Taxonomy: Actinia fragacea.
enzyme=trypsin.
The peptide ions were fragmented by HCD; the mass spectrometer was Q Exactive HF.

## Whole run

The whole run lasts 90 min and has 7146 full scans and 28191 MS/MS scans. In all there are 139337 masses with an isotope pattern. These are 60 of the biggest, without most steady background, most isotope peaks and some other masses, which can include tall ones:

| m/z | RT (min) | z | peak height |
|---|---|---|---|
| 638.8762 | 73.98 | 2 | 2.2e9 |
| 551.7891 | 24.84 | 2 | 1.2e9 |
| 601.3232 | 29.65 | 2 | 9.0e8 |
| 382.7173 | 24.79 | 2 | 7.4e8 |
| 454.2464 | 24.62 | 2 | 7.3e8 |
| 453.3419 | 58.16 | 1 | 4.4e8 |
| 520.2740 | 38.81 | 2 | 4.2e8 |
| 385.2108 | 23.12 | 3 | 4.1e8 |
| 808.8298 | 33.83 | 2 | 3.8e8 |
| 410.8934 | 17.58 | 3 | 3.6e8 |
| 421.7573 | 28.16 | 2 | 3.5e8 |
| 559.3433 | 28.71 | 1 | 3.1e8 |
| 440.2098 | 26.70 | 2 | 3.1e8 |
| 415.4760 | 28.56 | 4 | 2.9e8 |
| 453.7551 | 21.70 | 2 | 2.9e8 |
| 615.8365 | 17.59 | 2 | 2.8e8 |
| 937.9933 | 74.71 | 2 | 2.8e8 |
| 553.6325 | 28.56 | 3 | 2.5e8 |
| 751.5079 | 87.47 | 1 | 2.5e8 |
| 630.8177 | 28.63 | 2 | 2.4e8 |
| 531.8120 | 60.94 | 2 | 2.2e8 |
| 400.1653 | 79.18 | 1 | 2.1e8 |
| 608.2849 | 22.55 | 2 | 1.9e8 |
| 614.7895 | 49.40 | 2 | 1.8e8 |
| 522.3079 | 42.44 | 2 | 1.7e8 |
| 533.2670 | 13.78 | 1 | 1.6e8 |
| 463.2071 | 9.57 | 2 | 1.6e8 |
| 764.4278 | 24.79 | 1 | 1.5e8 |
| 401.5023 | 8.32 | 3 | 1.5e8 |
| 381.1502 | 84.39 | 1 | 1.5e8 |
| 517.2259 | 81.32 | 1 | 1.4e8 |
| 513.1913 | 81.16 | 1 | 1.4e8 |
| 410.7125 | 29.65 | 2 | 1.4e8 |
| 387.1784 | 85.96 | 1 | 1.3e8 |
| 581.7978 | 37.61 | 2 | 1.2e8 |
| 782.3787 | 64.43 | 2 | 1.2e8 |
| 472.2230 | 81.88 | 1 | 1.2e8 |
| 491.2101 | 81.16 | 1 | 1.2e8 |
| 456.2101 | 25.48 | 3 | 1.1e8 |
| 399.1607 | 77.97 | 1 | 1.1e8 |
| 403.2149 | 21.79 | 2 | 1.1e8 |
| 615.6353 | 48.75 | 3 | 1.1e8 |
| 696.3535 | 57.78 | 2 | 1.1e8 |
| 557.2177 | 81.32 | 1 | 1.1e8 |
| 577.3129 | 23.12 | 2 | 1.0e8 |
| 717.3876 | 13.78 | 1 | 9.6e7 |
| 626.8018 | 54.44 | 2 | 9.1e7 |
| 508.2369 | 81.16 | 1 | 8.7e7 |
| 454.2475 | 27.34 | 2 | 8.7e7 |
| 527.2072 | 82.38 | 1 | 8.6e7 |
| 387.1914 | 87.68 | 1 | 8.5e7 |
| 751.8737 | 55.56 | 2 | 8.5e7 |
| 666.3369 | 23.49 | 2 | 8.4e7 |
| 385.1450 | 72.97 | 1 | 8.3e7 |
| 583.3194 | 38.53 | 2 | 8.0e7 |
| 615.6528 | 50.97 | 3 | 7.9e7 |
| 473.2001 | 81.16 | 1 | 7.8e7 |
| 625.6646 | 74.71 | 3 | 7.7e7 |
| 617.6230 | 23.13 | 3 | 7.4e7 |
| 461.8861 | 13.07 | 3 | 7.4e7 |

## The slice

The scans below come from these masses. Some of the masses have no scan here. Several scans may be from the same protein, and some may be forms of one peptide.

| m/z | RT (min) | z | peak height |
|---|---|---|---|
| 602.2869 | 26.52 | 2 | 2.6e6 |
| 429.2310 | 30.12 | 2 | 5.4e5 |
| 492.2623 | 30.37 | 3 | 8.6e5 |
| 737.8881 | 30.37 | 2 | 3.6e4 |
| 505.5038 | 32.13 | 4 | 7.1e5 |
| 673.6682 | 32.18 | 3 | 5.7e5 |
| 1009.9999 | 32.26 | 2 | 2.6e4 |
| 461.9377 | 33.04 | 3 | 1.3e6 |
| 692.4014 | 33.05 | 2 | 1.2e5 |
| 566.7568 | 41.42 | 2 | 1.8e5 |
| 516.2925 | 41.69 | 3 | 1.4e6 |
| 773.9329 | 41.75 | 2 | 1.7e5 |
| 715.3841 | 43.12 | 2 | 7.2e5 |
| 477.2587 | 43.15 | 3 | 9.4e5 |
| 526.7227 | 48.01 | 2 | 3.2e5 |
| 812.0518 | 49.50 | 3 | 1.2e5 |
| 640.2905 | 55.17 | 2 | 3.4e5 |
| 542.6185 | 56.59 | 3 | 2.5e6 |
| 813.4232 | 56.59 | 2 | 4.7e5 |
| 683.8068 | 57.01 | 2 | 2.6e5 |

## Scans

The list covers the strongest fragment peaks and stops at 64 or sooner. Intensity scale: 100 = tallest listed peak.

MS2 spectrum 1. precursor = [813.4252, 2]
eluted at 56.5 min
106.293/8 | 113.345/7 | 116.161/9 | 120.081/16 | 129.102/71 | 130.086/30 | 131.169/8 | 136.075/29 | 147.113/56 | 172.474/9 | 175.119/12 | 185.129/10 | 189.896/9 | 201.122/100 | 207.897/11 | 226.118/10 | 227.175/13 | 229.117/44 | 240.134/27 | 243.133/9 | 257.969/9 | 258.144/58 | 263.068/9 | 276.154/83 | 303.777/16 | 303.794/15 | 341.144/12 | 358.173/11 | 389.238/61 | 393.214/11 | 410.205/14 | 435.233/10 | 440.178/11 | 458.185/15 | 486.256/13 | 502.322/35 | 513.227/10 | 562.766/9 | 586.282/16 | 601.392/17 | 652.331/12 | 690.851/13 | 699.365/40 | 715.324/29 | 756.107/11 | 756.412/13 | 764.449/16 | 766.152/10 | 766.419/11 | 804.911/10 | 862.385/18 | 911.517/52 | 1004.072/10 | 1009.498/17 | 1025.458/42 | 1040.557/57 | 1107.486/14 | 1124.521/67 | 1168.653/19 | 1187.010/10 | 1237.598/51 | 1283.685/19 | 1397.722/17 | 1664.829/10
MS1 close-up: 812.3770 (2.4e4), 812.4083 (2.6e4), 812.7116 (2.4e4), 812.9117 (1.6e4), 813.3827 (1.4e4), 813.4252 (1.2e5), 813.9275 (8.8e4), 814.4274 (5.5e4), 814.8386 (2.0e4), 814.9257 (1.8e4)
Fragment ions:
147.113,y1
276.154,y2
389.238,y3
502.322,y4
601.392,y5
764.449,y6
911.517,y7
1040.557,y8
1168.653,y9
1283.685,y10
1397.722,y11
699.365,y11^2+
229.117,b2
458.185,b4
586.282,b5
715.324,b6
862.385,b7
1025.458,b8
513.227,b8^2+
1124.521,b9
562.766,b9^2+
1237.598,b10
129.102,y1-H2O
130.086,y1-NH3
258.144,y2-H2O
690.851,y11-NH3^2+
440.178,b4-H2O
1107.486,b9-NH3
201.122,a2
804.911,parent-NH3^2+
227.175,int(II)
243.133,int(IE)
358.173,int(NDK)
410.205,int(FYV)
120.081,imm(F)
136.075,imm(Y)
Interpretation: DINDKEFYVIIEK
Confidence: very high

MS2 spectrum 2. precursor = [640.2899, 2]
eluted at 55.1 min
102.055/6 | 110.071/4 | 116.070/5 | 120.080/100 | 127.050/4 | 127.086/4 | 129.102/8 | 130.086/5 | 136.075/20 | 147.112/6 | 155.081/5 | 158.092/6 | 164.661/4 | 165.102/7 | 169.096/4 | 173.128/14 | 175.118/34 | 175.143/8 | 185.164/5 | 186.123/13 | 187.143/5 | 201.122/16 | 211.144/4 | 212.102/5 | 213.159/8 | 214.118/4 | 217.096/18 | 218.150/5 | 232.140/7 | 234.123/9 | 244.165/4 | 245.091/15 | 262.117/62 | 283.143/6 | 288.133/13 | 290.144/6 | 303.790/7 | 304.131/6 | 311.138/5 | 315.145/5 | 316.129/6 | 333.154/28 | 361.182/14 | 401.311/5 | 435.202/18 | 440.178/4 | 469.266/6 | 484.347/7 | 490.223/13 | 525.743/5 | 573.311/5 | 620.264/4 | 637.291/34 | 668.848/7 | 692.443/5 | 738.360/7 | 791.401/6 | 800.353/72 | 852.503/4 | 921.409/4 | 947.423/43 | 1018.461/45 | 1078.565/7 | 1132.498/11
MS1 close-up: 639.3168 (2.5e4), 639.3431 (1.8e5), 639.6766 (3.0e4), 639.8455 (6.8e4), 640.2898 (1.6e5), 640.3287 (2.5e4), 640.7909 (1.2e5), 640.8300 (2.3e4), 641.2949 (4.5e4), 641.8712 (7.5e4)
Fragment ions:
175.118,y1
290.144,y2
361.182,y3
490.223,y4
637.291,y5
800.353,y6
947.423,y7
1018.461,y8
1132.498,y9
262.117,b2
333.154,b3
158.092,y1-NH3
620.264,y5-NH3
245.091,b2-NH3
315.145,b3-H2O
316.129,b3-NH3
234.123,a2
283.143,int(FY-CO)
311.138,int(FY)
440.178,int(YFE)
102.055,imm(E)
120.080,imm(F)
136.075,imm(Y)
Interpretation: FNAFYFEADR
Confidence: very high

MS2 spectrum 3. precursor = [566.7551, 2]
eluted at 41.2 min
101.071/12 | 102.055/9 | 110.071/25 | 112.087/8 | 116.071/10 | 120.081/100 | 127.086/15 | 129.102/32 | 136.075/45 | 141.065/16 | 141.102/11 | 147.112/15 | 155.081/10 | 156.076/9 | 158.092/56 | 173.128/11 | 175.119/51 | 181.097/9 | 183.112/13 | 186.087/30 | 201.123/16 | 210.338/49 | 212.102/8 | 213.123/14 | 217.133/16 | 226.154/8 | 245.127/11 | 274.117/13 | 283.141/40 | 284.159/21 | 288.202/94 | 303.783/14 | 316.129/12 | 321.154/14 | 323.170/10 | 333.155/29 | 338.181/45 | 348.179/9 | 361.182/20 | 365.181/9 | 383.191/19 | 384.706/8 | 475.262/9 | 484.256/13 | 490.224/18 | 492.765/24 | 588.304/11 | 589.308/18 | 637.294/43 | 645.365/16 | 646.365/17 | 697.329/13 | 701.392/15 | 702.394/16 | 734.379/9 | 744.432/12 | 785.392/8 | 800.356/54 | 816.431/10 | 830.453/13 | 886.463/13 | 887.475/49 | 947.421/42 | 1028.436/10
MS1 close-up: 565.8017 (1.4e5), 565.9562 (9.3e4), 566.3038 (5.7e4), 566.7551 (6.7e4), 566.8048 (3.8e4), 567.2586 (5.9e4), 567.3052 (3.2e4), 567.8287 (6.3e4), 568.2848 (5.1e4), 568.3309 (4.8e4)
Relative to scan 2, the neutral mass is about 147.07 Da lighter. Shared peaks include scan 2's y1, y3, y4, y5, y6 and y7. Shifted by that mass: scan 2's b3 to 186.087 (b2 here).
Fragment ions:
175.119,y1
361.182,y3
490.224,y4
637.294,y5
800.356,y6
947.421,y7
186.087,b2
333.155,b3
316.129,b3-NH3
158.092,a2
102.055,imm(E)
112.087,imm(R-NH3)
120.081,imm(F)
136.075,imm(Y)
Interpretation: NAFYFEADR
Confidence: very high

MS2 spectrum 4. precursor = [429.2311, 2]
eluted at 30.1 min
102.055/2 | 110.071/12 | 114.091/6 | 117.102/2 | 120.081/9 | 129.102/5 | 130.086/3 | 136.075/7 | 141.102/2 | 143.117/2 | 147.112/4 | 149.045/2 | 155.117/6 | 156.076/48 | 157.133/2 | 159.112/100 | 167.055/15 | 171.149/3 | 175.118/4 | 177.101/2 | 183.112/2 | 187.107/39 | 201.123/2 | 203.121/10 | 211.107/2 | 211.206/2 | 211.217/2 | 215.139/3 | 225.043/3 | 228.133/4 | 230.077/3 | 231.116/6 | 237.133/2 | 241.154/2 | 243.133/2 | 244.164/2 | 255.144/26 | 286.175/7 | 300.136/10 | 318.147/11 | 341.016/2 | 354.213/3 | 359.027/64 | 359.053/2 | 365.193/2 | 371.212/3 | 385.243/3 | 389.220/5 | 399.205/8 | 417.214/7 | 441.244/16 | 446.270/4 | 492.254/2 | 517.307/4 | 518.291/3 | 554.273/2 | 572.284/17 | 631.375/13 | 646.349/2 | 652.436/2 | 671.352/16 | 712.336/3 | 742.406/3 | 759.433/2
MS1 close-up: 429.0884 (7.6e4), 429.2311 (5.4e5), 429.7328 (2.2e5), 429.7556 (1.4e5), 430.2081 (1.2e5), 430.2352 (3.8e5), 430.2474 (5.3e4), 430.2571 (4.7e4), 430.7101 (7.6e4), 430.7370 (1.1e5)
Fragment ions:
156.076,y1
255.144,y2
354.213,y3
441.244,y4
572.284,y5
671.352,y6
187.107,b2
286.175,b3
417.214,b4
237.133,y2-H2O
554.273,y5-H2O
399.205,b4-H2O
159.112,a2
389.220,a4
203.121,int(VM-CO)
231.116,int(VM)
300.136,int(VMS-H2O)
318.147,int(VMS)
110.071,imm(H)
Interpretation: SVVMSVVH
Confidence: very high

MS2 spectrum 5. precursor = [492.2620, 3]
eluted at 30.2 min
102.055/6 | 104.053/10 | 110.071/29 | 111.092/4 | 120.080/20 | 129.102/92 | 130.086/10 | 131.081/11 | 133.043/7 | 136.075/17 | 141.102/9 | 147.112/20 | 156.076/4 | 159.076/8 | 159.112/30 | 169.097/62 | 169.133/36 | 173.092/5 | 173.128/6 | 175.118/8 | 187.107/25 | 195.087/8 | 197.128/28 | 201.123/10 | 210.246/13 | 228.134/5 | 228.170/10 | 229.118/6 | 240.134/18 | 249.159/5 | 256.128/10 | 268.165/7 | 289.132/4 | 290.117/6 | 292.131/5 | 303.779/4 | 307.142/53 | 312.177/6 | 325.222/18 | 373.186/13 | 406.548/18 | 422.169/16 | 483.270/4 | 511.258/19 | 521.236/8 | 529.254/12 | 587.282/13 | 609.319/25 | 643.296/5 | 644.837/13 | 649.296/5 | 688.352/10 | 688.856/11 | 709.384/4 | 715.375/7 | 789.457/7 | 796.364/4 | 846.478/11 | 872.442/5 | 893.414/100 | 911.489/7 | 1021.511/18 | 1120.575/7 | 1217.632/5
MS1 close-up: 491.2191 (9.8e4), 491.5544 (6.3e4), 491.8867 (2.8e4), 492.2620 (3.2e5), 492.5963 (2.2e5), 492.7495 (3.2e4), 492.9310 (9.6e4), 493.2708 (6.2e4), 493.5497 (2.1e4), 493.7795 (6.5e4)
Fragment ions:
147.112,y1
307.142,y2
422.169,y3
521.236,y4
649.296,y5
796.364,y6
893.414,y7
1021.511,y8
511.258,y8^2+
1120.575,y9
1217.632,y10
609.319,y10^2+
406.548,y10^3+
644.837,y11^2+
688.352,y12^2+
187.107,b2
129.102,y1-H2O
130.086,y1-NH3
289.132,y2-H2O
290.117,y2-NH3
169.097,b2-H2O
240.134,b3-H2O
159.112,a2
131.081,int(SA-CO)
159.076,int(SA)
169.133,int(PV-CO)
197.128,int(PV)
228.134,int(QV)
228.170,int(VK)
256.128,int(SAP)
268.165,int(APV)
325.222,int(PVK)
373.186,int(PFQ)
587.282,int(PFQVN[Deamidated])
120.080,imm(F)
133.043,imm(C(cam))
688.856,y12^2+ isotope
Interpretation: VSAPVKPFQVN[Deamidated]C[Carbamidomethyl]K
Confidence: very high

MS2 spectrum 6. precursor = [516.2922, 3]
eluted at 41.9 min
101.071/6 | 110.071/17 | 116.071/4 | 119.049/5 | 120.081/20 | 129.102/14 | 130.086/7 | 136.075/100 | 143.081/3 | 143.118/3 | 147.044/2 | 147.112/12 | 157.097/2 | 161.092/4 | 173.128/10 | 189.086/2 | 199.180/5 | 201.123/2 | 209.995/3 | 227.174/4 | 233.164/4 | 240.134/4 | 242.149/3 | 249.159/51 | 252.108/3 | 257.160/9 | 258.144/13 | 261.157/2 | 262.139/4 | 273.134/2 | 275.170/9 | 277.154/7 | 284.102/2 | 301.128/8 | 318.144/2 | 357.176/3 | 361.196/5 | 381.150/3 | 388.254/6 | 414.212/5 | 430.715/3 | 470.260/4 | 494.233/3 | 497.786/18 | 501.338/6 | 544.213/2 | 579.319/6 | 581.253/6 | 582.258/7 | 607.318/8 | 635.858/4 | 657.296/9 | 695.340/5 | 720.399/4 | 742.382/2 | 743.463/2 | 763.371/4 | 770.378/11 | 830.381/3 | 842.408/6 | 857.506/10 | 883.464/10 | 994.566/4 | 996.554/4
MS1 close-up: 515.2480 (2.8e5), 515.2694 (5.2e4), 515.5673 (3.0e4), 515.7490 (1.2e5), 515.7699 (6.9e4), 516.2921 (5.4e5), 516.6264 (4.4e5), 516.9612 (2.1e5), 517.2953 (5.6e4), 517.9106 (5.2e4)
Fragment ions:
147.112,y1
275.170,y2
388.254,y3
501.338,y4
743.463,y6
857.506,y7
994.566,y8
497.786,y8^2+
579.319,y9^2+
635.858,y10^2+
277.154,b2
129.102,y1-H2O
130.086,y1-NH3
257.160,y2-H2O
258.144,y2-NH3
249.159,a2
199.180,int(II-CO)
227.174,int(II)
242.149,int(IQ)
252.108,int(HN)
273.134,int(YH-CO)
301.128,int(YH)
357.176,int(NEI)
381.150,int(HNE)
414.212,int(IYH)
470.260,int(NEIL)
494.233,int(HNEI)
544.213,int(YHNE)
101.071,imm(Q)
110.071,imm(H)
136.075,imm(Y)
Interpretation: YIIYHNEILIQK
Confidence: very high

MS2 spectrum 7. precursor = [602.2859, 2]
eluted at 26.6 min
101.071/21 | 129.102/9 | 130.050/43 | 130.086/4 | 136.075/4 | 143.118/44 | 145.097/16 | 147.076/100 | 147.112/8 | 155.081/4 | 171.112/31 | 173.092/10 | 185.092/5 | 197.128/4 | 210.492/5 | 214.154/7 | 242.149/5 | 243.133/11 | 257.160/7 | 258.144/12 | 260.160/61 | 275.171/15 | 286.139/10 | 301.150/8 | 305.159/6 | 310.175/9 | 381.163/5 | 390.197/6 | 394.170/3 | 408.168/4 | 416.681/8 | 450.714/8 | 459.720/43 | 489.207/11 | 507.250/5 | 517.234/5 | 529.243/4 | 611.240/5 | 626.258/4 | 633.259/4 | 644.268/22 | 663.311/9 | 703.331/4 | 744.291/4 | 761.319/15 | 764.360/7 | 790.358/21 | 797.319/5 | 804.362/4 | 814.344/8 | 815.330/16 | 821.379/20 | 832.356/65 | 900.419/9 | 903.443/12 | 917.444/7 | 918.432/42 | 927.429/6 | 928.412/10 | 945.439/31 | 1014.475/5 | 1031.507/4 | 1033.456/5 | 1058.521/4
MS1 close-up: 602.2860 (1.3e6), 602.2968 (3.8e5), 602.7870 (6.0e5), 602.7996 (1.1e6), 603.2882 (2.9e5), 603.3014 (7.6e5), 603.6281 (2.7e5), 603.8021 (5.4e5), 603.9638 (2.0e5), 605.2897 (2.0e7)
Fragment ions:
147.112,y1
275.171,y2
390.197,y3
663.311,y5
764.360,y6
821.379,y7
918.432,y8
459.720,y8^2+
1033.456,y9
517.234,y9^2+
171.112,b2
286.139,b3
129.102,y1-H2O
130.086,y1-NH3
257.160,y2-H2O
900.419,y8-H2O
450.714,y8-H2O^2+
143.118,a2
258.144,a3
529.243,int(PGTC[Propionamide]V)
644.268,int(PGTC[Propionamide]VD)
101.071,imm(Q)
Interpretation: GLDPGTC[Propionamide]VDQK
Confidence: moderate

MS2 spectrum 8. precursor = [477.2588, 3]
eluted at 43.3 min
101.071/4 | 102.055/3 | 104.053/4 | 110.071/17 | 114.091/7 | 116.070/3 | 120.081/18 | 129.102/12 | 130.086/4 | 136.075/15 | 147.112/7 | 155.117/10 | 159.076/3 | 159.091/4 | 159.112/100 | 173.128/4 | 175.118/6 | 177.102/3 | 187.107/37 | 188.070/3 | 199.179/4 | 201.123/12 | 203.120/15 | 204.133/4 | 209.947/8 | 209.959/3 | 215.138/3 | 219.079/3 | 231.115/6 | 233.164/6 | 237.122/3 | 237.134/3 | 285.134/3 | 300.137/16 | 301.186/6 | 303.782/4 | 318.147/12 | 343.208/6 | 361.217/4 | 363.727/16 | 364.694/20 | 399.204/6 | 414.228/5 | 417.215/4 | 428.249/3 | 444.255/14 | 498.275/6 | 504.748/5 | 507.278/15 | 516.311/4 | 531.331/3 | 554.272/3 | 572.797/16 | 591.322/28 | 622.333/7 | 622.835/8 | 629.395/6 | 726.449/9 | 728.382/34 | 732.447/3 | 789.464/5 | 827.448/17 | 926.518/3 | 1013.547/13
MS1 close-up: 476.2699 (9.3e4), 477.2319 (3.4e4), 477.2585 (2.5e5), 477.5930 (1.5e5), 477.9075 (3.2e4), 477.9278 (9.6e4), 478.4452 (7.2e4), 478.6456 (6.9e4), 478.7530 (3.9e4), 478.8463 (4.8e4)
Against scan 4, the neutral mass is about 572.31 Da heavier. The peaks in common include scan 4's b2 and b4. Shifted by that mass: that scan's y1 to 728.382 (y6 here), y2 to 827.448 (y7 here), y3 to 926.518 (y8 here), y4 to 1013.547 (y9 here).
Fragment ions:
175.118,y1
343.208,y3
444.255,y4
591.322,y5
728.382,y6
364.694,y6^2+
827.448,y7
414.228,y7^2+
926.518,y8
1013.547,y9
507.278,y9^2+
572.797,y10^2+
622.333,y11^2+
187.107,b2
417.215,b4
498.275,y9-H2O^2+
399.204,b4-H2O
159.112,a2
203.120,int(VM-CO)
219.079,int(MS)
231.115,int(VM)
237.134,int(VH)
285.134,int(HF)
300.137,int(VMS-H2O)
318.147,int(VMS)
104.053,imm(M)
110.071,imm(H)
120.081,imm(F)
622.835,y11^2+ isotope
Interpretation: SVVMSVVHFTPAR
Confidence: very high

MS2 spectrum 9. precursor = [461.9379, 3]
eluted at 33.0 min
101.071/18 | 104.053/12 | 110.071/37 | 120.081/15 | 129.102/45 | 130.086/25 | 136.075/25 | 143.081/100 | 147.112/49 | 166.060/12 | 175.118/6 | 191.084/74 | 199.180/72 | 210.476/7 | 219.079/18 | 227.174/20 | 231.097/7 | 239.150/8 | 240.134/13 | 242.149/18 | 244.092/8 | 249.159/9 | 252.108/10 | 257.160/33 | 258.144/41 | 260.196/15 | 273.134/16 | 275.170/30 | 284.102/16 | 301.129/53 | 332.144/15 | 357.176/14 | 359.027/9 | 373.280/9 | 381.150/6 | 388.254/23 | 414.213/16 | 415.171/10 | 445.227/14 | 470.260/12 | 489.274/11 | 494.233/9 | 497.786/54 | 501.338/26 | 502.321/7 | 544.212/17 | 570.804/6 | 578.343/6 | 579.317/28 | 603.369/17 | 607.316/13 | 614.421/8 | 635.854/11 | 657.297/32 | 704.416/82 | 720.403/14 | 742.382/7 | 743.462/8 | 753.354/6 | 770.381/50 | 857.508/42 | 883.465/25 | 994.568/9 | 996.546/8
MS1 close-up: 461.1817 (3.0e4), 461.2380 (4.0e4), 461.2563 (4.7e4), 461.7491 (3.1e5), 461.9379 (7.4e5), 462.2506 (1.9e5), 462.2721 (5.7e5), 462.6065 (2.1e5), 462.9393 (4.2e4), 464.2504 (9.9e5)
Against scan 6, the neutral mass is about 163.06 Da lighter. Shared peaks include that scan's y3, y4, y6, y7, y8, y8^2+, y9^2+ and y10^2+.
Fragment ions:
147.112,y1
275.170,y2
388.254,y3
501.338,y4
614.421,y5
743.462,y6
857.508,y7
994.568,y8
497.786,y8^2+
579.317,y9^2+
635.854,y10^2+
227.174,b2
770.381,b6
883.465,b7
996.546,b8
129.102,y1-H2O
130.086,y1-NH3
257.160,y2-H2O
258.144,y2-NH3
489.274,y8-NH3^2+
570.804,y9-NH3^2+
753.354,b6-NH3
199.180,a2
742.382,a6
242.149,int(IQ)
244.092,int(NE)
252.108,int(HN)
273.134,int(YH-CO)
301.129,int(YH)
357.176,int(NEI)
381.150,int(HNE)
414.213,int(IYH)
415.171,int(YHN)
470.260,int(NEIL)
494.233,int(HNEI)
544.212,int(YHNE)
101.071,imm(Q)
110.071,imm(H)
136.075,imm(Y)
Interpretation: IIYHNEILIQK
Confidence: very high

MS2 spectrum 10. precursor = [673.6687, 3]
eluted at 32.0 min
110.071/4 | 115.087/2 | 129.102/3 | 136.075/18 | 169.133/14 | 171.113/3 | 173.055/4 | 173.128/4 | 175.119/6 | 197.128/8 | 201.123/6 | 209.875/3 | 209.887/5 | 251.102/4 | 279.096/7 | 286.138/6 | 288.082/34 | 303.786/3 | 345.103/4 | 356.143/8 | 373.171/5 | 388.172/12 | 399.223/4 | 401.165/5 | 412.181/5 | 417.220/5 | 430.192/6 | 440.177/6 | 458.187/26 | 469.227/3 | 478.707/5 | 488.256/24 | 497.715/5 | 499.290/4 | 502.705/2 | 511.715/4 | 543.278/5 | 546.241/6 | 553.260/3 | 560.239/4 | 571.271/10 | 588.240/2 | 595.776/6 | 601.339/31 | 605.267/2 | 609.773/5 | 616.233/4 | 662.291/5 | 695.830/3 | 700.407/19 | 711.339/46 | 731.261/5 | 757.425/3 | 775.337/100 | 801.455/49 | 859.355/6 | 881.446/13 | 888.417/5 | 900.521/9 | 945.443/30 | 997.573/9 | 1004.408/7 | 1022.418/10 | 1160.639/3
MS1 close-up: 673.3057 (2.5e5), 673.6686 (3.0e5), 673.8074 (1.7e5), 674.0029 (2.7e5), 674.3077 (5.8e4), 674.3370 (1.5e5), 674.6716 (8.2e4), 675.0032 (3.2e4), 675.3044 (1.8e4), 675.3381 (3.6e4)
Fragment ions:
175.119,y1
417.220,y3
488.256,y4
601.339,y5
700.407,y6
801.455,y7
900.521,y8
997.573,y9
499.290,y9^2+
1160.639,y10
279.096,b2
616.233,b5
731.261,b6
859.355,b7
1022.418,b8
511.715,b8^2+
560.239,b9^2+
609.773,b10^2+
1004.408,b8-H2O
502.705,b8-H2O^2+
251.102,a2
588.240,a5
110.071,imm(H)
136.075,imm(Y)
Interpretation: YDEAHDKYPVTVLANQR
Confidence: very high

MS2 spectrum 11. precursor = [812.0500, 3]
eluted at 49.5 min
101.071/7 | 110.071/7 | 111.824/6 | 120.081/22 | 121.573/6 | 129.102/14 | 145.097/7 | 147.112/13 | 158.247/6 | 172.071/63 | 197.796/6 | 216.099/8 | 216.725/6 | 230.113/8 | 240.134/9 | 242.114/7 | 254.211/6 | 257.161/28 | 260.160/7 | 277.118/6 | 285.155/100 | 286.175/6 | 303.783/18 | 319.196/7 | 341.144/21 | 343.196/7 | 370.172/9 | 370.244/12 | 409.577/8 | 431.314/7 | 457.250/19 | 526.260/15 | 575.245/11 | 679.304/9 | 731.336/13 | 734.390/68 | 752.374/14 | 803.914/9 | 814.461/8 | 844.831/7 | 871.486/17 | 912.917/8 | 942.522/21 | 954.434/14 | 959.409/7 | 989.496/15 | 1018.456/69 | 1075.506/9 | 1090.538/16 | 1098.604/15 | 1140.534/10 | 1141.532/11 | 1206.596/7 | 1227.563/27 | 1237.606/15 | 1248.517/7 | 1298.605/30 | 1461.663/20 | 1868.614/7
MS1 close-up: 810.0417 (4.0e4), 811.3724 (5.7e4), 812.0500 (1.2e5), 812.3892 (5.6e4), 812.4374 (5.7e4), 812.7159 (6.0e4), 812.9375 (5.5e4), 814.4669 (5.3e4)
Fragment ions:
457.250,y4
752.374,y7
954.434,y9
1140.534,y11
1227.563,y12
1298.605,y13
1461.663,y14
731.336,y14^2+
912.917,y17^2+
172.071,b2
285.155,b3
257.161,a3
101.071,imm(Q)
110.071,imm(H)
120.081,imm(F)
1141.532,y11 isotope
Interpretation: GNLIPDESFYASSVSDASHGPQR
Confidence: high

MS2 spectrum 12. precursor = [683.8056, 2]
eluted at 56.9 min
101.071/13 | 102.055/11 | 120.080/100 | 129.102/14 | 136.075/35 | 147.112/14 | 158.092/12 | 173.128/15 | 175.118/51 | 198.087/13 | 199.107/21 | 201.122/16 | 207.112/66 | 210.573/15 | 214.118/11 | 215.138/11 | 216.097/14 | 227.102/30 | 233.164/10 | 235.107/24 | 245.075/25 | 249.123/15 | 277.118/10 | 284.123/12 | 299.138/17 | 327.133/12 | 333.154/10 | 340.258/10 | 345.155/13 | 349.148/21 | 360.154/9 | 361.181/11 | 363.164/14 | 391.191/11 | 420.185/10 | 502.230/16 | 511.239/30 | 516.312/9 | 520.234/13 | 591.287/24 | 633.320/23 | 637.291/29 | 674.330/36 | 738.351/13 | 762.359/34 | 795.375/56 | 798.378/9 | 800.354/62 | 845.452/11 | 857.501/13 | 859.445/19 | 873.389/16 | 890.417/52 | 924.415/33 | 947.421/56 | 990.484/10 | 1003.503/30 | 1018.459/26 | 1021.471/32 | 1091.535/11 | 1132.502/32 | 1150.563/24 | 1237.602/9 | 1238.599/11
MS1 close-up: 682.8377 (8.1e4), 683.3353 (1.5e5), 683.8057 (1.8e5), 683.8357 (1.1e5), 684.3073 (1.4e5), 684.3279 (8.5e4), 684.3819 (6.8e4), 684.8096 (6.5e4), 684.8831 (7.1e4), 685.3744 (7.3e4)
Against scan 2, the neutral mass is about 87.03 Da heavier. The peaks in common include that scan's y1, y3, y5, y6, y7, y8 and y9. Shifted by that mass: that scan's b2 to 349.148 (b3 here), b3 to 420.185 (b4 here).
Fragment ions:
175.118,y1
361.181,y3
637.291,y5
800.354,y6
947.421,y7
1018.459,y8
1132.502,y9
235.107,b2
349.148,b3
420.185,b4
158.092,y1-NH3
207.112,a2
333.154,int(FNA)
102.055,imm(E)
120.080,imm(F)
136.075,imm(Y)
Interpretation: SFNAFYFEADR
Confidence: very high

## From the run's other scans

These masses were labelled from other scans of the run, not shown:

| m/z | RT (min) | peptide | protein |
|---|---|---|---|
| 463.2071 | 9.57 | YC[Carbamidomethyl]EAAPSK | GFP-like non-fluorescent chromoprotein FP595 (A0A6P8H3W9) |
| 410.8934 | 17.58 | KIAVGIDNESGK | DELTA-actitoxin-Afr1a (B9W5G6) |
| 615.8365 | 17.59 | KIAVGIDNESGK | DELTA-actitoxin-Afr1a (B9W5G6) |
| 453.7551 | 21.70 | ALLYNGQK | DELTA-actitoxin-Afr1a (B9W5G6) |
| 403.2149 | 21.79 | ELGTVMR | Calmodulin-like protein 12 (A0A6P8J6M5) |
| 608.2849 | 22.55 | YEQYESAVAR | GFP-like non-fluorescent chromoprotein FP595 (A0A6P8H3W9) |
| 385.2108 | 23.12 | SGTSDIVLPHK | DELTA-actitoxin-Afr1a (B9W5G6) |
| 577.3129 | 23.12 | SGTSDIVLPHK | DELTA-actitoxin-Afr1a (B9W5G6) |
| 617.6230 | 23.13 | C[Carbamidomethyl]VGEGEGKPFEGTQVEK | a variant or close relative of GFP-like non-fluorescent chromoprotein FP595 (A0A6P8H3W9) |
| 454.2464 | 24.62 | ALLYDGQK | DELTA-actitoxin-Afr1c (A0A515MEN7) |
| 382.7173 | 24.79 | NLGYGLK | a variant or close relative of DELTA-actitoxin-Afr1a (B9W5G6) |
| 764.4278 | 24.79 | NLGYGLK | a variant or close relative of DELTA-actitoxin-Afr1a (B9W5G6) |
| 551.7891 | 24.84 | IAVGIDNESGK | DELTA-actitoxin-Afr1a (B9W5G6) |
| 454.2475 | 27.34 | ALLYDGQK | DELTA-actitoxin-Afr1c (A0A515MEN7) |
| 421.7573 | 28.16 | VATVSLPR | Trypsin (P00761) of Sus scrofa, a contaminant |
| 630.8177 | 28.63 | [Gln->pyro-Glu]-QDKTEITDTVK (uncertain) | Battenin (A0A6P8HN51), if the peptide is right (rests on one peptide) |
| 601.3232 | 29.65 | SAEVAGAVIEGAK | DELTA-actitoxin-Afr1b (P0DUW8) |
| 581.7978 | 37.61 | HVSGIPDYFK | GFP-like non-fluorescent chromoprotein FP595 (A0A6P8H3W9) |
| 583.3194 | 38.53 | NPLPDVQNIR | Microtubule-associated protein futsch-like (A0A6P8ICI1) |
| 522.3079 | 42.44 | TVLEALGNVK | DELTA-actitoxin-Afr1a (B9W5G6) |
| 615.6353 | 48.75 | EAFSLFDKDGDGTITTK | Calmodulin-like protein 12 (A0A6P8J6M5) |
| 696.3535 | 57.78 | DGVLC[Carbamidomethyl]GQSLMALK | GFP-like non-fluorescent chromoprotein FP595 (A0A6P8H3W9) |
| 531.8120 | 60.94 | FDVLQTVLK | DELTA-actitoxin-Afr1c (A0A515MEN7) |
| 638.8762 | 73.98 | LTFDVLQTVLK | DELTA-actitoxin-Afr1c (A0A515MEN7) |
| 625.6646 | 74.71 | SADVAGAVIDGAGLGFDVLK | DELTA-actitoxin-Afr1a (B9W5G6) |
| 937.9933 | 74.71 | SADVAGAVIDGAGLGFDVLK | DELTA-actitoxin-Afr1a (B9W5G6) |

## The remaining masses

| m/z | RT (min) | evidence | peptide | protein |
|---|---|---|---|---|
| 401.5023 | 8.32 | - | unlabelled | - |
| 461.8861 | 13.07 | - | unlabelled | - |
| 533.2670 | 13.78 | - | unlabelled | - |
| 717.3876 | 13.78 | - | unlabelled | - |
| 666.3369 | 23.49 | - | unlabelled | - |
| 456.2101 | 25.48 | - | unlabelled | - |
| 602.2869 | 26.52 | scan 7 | GLDPGTC[Propionamide]VDQK (uncertain) | ZP domain-containing protein-like isoform X1 (A0A6P8IIX6), if the peptide is right |
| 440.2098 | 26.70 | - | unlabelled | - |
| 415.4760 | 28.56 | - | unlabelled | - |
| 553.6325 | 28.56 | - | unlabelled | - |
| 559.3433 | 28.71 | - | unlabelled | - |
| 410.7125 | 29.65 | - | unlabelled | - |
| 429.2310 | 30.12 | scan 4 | SVVMSVVH | ZP domain-containing protein-like isoform X1 (A0A6P8IIX6) |
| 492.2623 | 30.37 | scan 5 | VSAPVKPFQVN[Deamidated]C[Carbamidomethyl]K | ZP domain-containing protein-like isoform X1 (A0A6P8IIX6) |
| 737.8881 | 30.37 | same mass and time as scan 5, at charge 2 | VSAPVKPFQVN[Deamidated]C[Carbamidomethyl]K | ZP domain-containing protein-like isoform X1 (A0A6P8IIX6) |
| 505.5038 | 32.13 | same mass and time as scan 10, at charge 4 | YDEAHDKYPVTVLANQR | ZP domain-containing protein-like isoform X1 (A0A6P8IIX6) |
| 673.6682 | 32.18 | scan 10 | YDEAHDKYPVTVLANQR | ZP domain-containing protein-like isoform X1 (A0A6P8IIX6) |
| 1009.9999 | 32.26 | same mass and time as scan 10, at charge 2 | YDEAHDKYPVTVLANQR | ZP domain-containing protein-like isoform X1 (A0A6P8IIX6) |
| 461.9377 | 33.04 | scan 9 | IIYHNEILIQK | ZP domain-containing protein-like isoform X1 (A0A6P8IIX6) |
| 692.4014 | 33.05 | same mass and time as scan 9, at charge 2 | IIYHNEILIQK | ZP domain-containing protein-like isoform X1 (A0A6P8IIX6) |
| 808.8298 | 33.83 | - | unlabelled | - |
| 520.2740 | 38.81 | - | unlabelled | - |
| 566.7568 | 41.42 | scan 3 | NAFYFEADR | ZP domain-containing protein-like isoform X1 (A0A6P8IIX6) |
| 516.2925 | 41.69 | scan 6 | YIIYHNEILIQK | ZP domain-containing protein-like isoform X1 (A0A6P8IIX6) |
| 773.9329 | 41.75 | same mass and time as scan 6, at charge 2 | YIIYHNEILIQK | ZP domain-containing protein-like isoform X1 (A0A6P8IIX6) |
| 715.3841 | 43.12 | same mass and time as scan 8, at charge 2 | SVVMSVVHFTPAR | ZP domain-containing protein-like isoform X1 (A0A6P8IIX6) |
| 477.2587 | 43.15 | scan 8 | SVVMSVVHFTPAR | ZP domain-containing protein-like isoform X1 (A0A6P8IIX6) |
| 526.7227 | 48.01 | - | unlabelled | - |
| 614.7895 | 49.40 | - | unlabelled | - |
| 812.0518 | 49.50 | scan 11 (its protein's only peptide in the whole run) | GNLIPDESFYASSVSDASHGPQR | Coadhesin-like (A0A6P8J2A1) (rests on one peptide) |
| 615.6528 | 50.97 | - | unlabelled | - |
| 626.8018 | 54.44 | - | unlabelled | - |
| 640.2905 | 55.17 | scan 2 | FNAFYFEADR | ZP domain-containing protein-like isoform X1 (A0A6P8IIX6) |
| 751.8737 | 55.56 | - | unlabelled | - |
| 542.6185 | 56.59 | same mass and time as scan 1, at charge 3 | DINDKEFYVIIEK | ZP domain-containing protein-like isoform X1 (A0A6P8IIX6) |
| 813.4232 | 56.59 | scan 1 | DINDKEFYVIIEK | ZP domain-containing protein-like isoform X1 (A0A6P8IIX6) |
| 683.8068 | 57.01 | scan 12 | SFNAFYFEADR | ZP domain-containing protein-like isoform X1 (A0A6P8IIX6) |
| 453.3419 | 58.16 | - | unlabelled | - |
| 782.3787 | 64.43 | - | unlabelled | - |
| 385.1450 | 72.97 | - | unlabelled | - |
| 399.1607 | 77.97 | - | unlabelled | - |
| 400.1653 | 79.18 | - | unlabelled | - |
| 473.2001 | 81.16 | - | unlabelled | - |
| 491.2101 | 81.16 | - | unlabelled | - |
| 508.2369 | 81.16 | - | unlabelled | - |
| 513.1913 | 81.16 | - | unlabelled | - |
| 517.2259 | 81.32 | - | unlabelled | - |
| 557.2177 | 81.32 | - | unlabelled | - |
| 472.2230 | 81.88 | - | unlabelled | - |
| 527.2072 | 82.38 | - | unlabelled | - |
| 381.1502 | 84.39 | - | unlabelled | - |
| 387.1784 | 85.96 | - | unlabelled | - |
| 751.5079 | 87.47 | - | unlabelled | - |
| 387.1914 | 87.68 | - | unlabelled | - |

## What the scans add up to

- Scans 1, 2, 3, 4, 5, 6, 8, 9, 10 and 12: 10 peptides of ZP domain-containing protein-like isoform X1 (LOC116301747, A0A6P8IIX6, Actinia tenebrosa). These scans cover residues 319-331, 390-401, 429-441, 466-482, 510-522 and 543-553 of its 666 residues. Scan 7 may belong here too.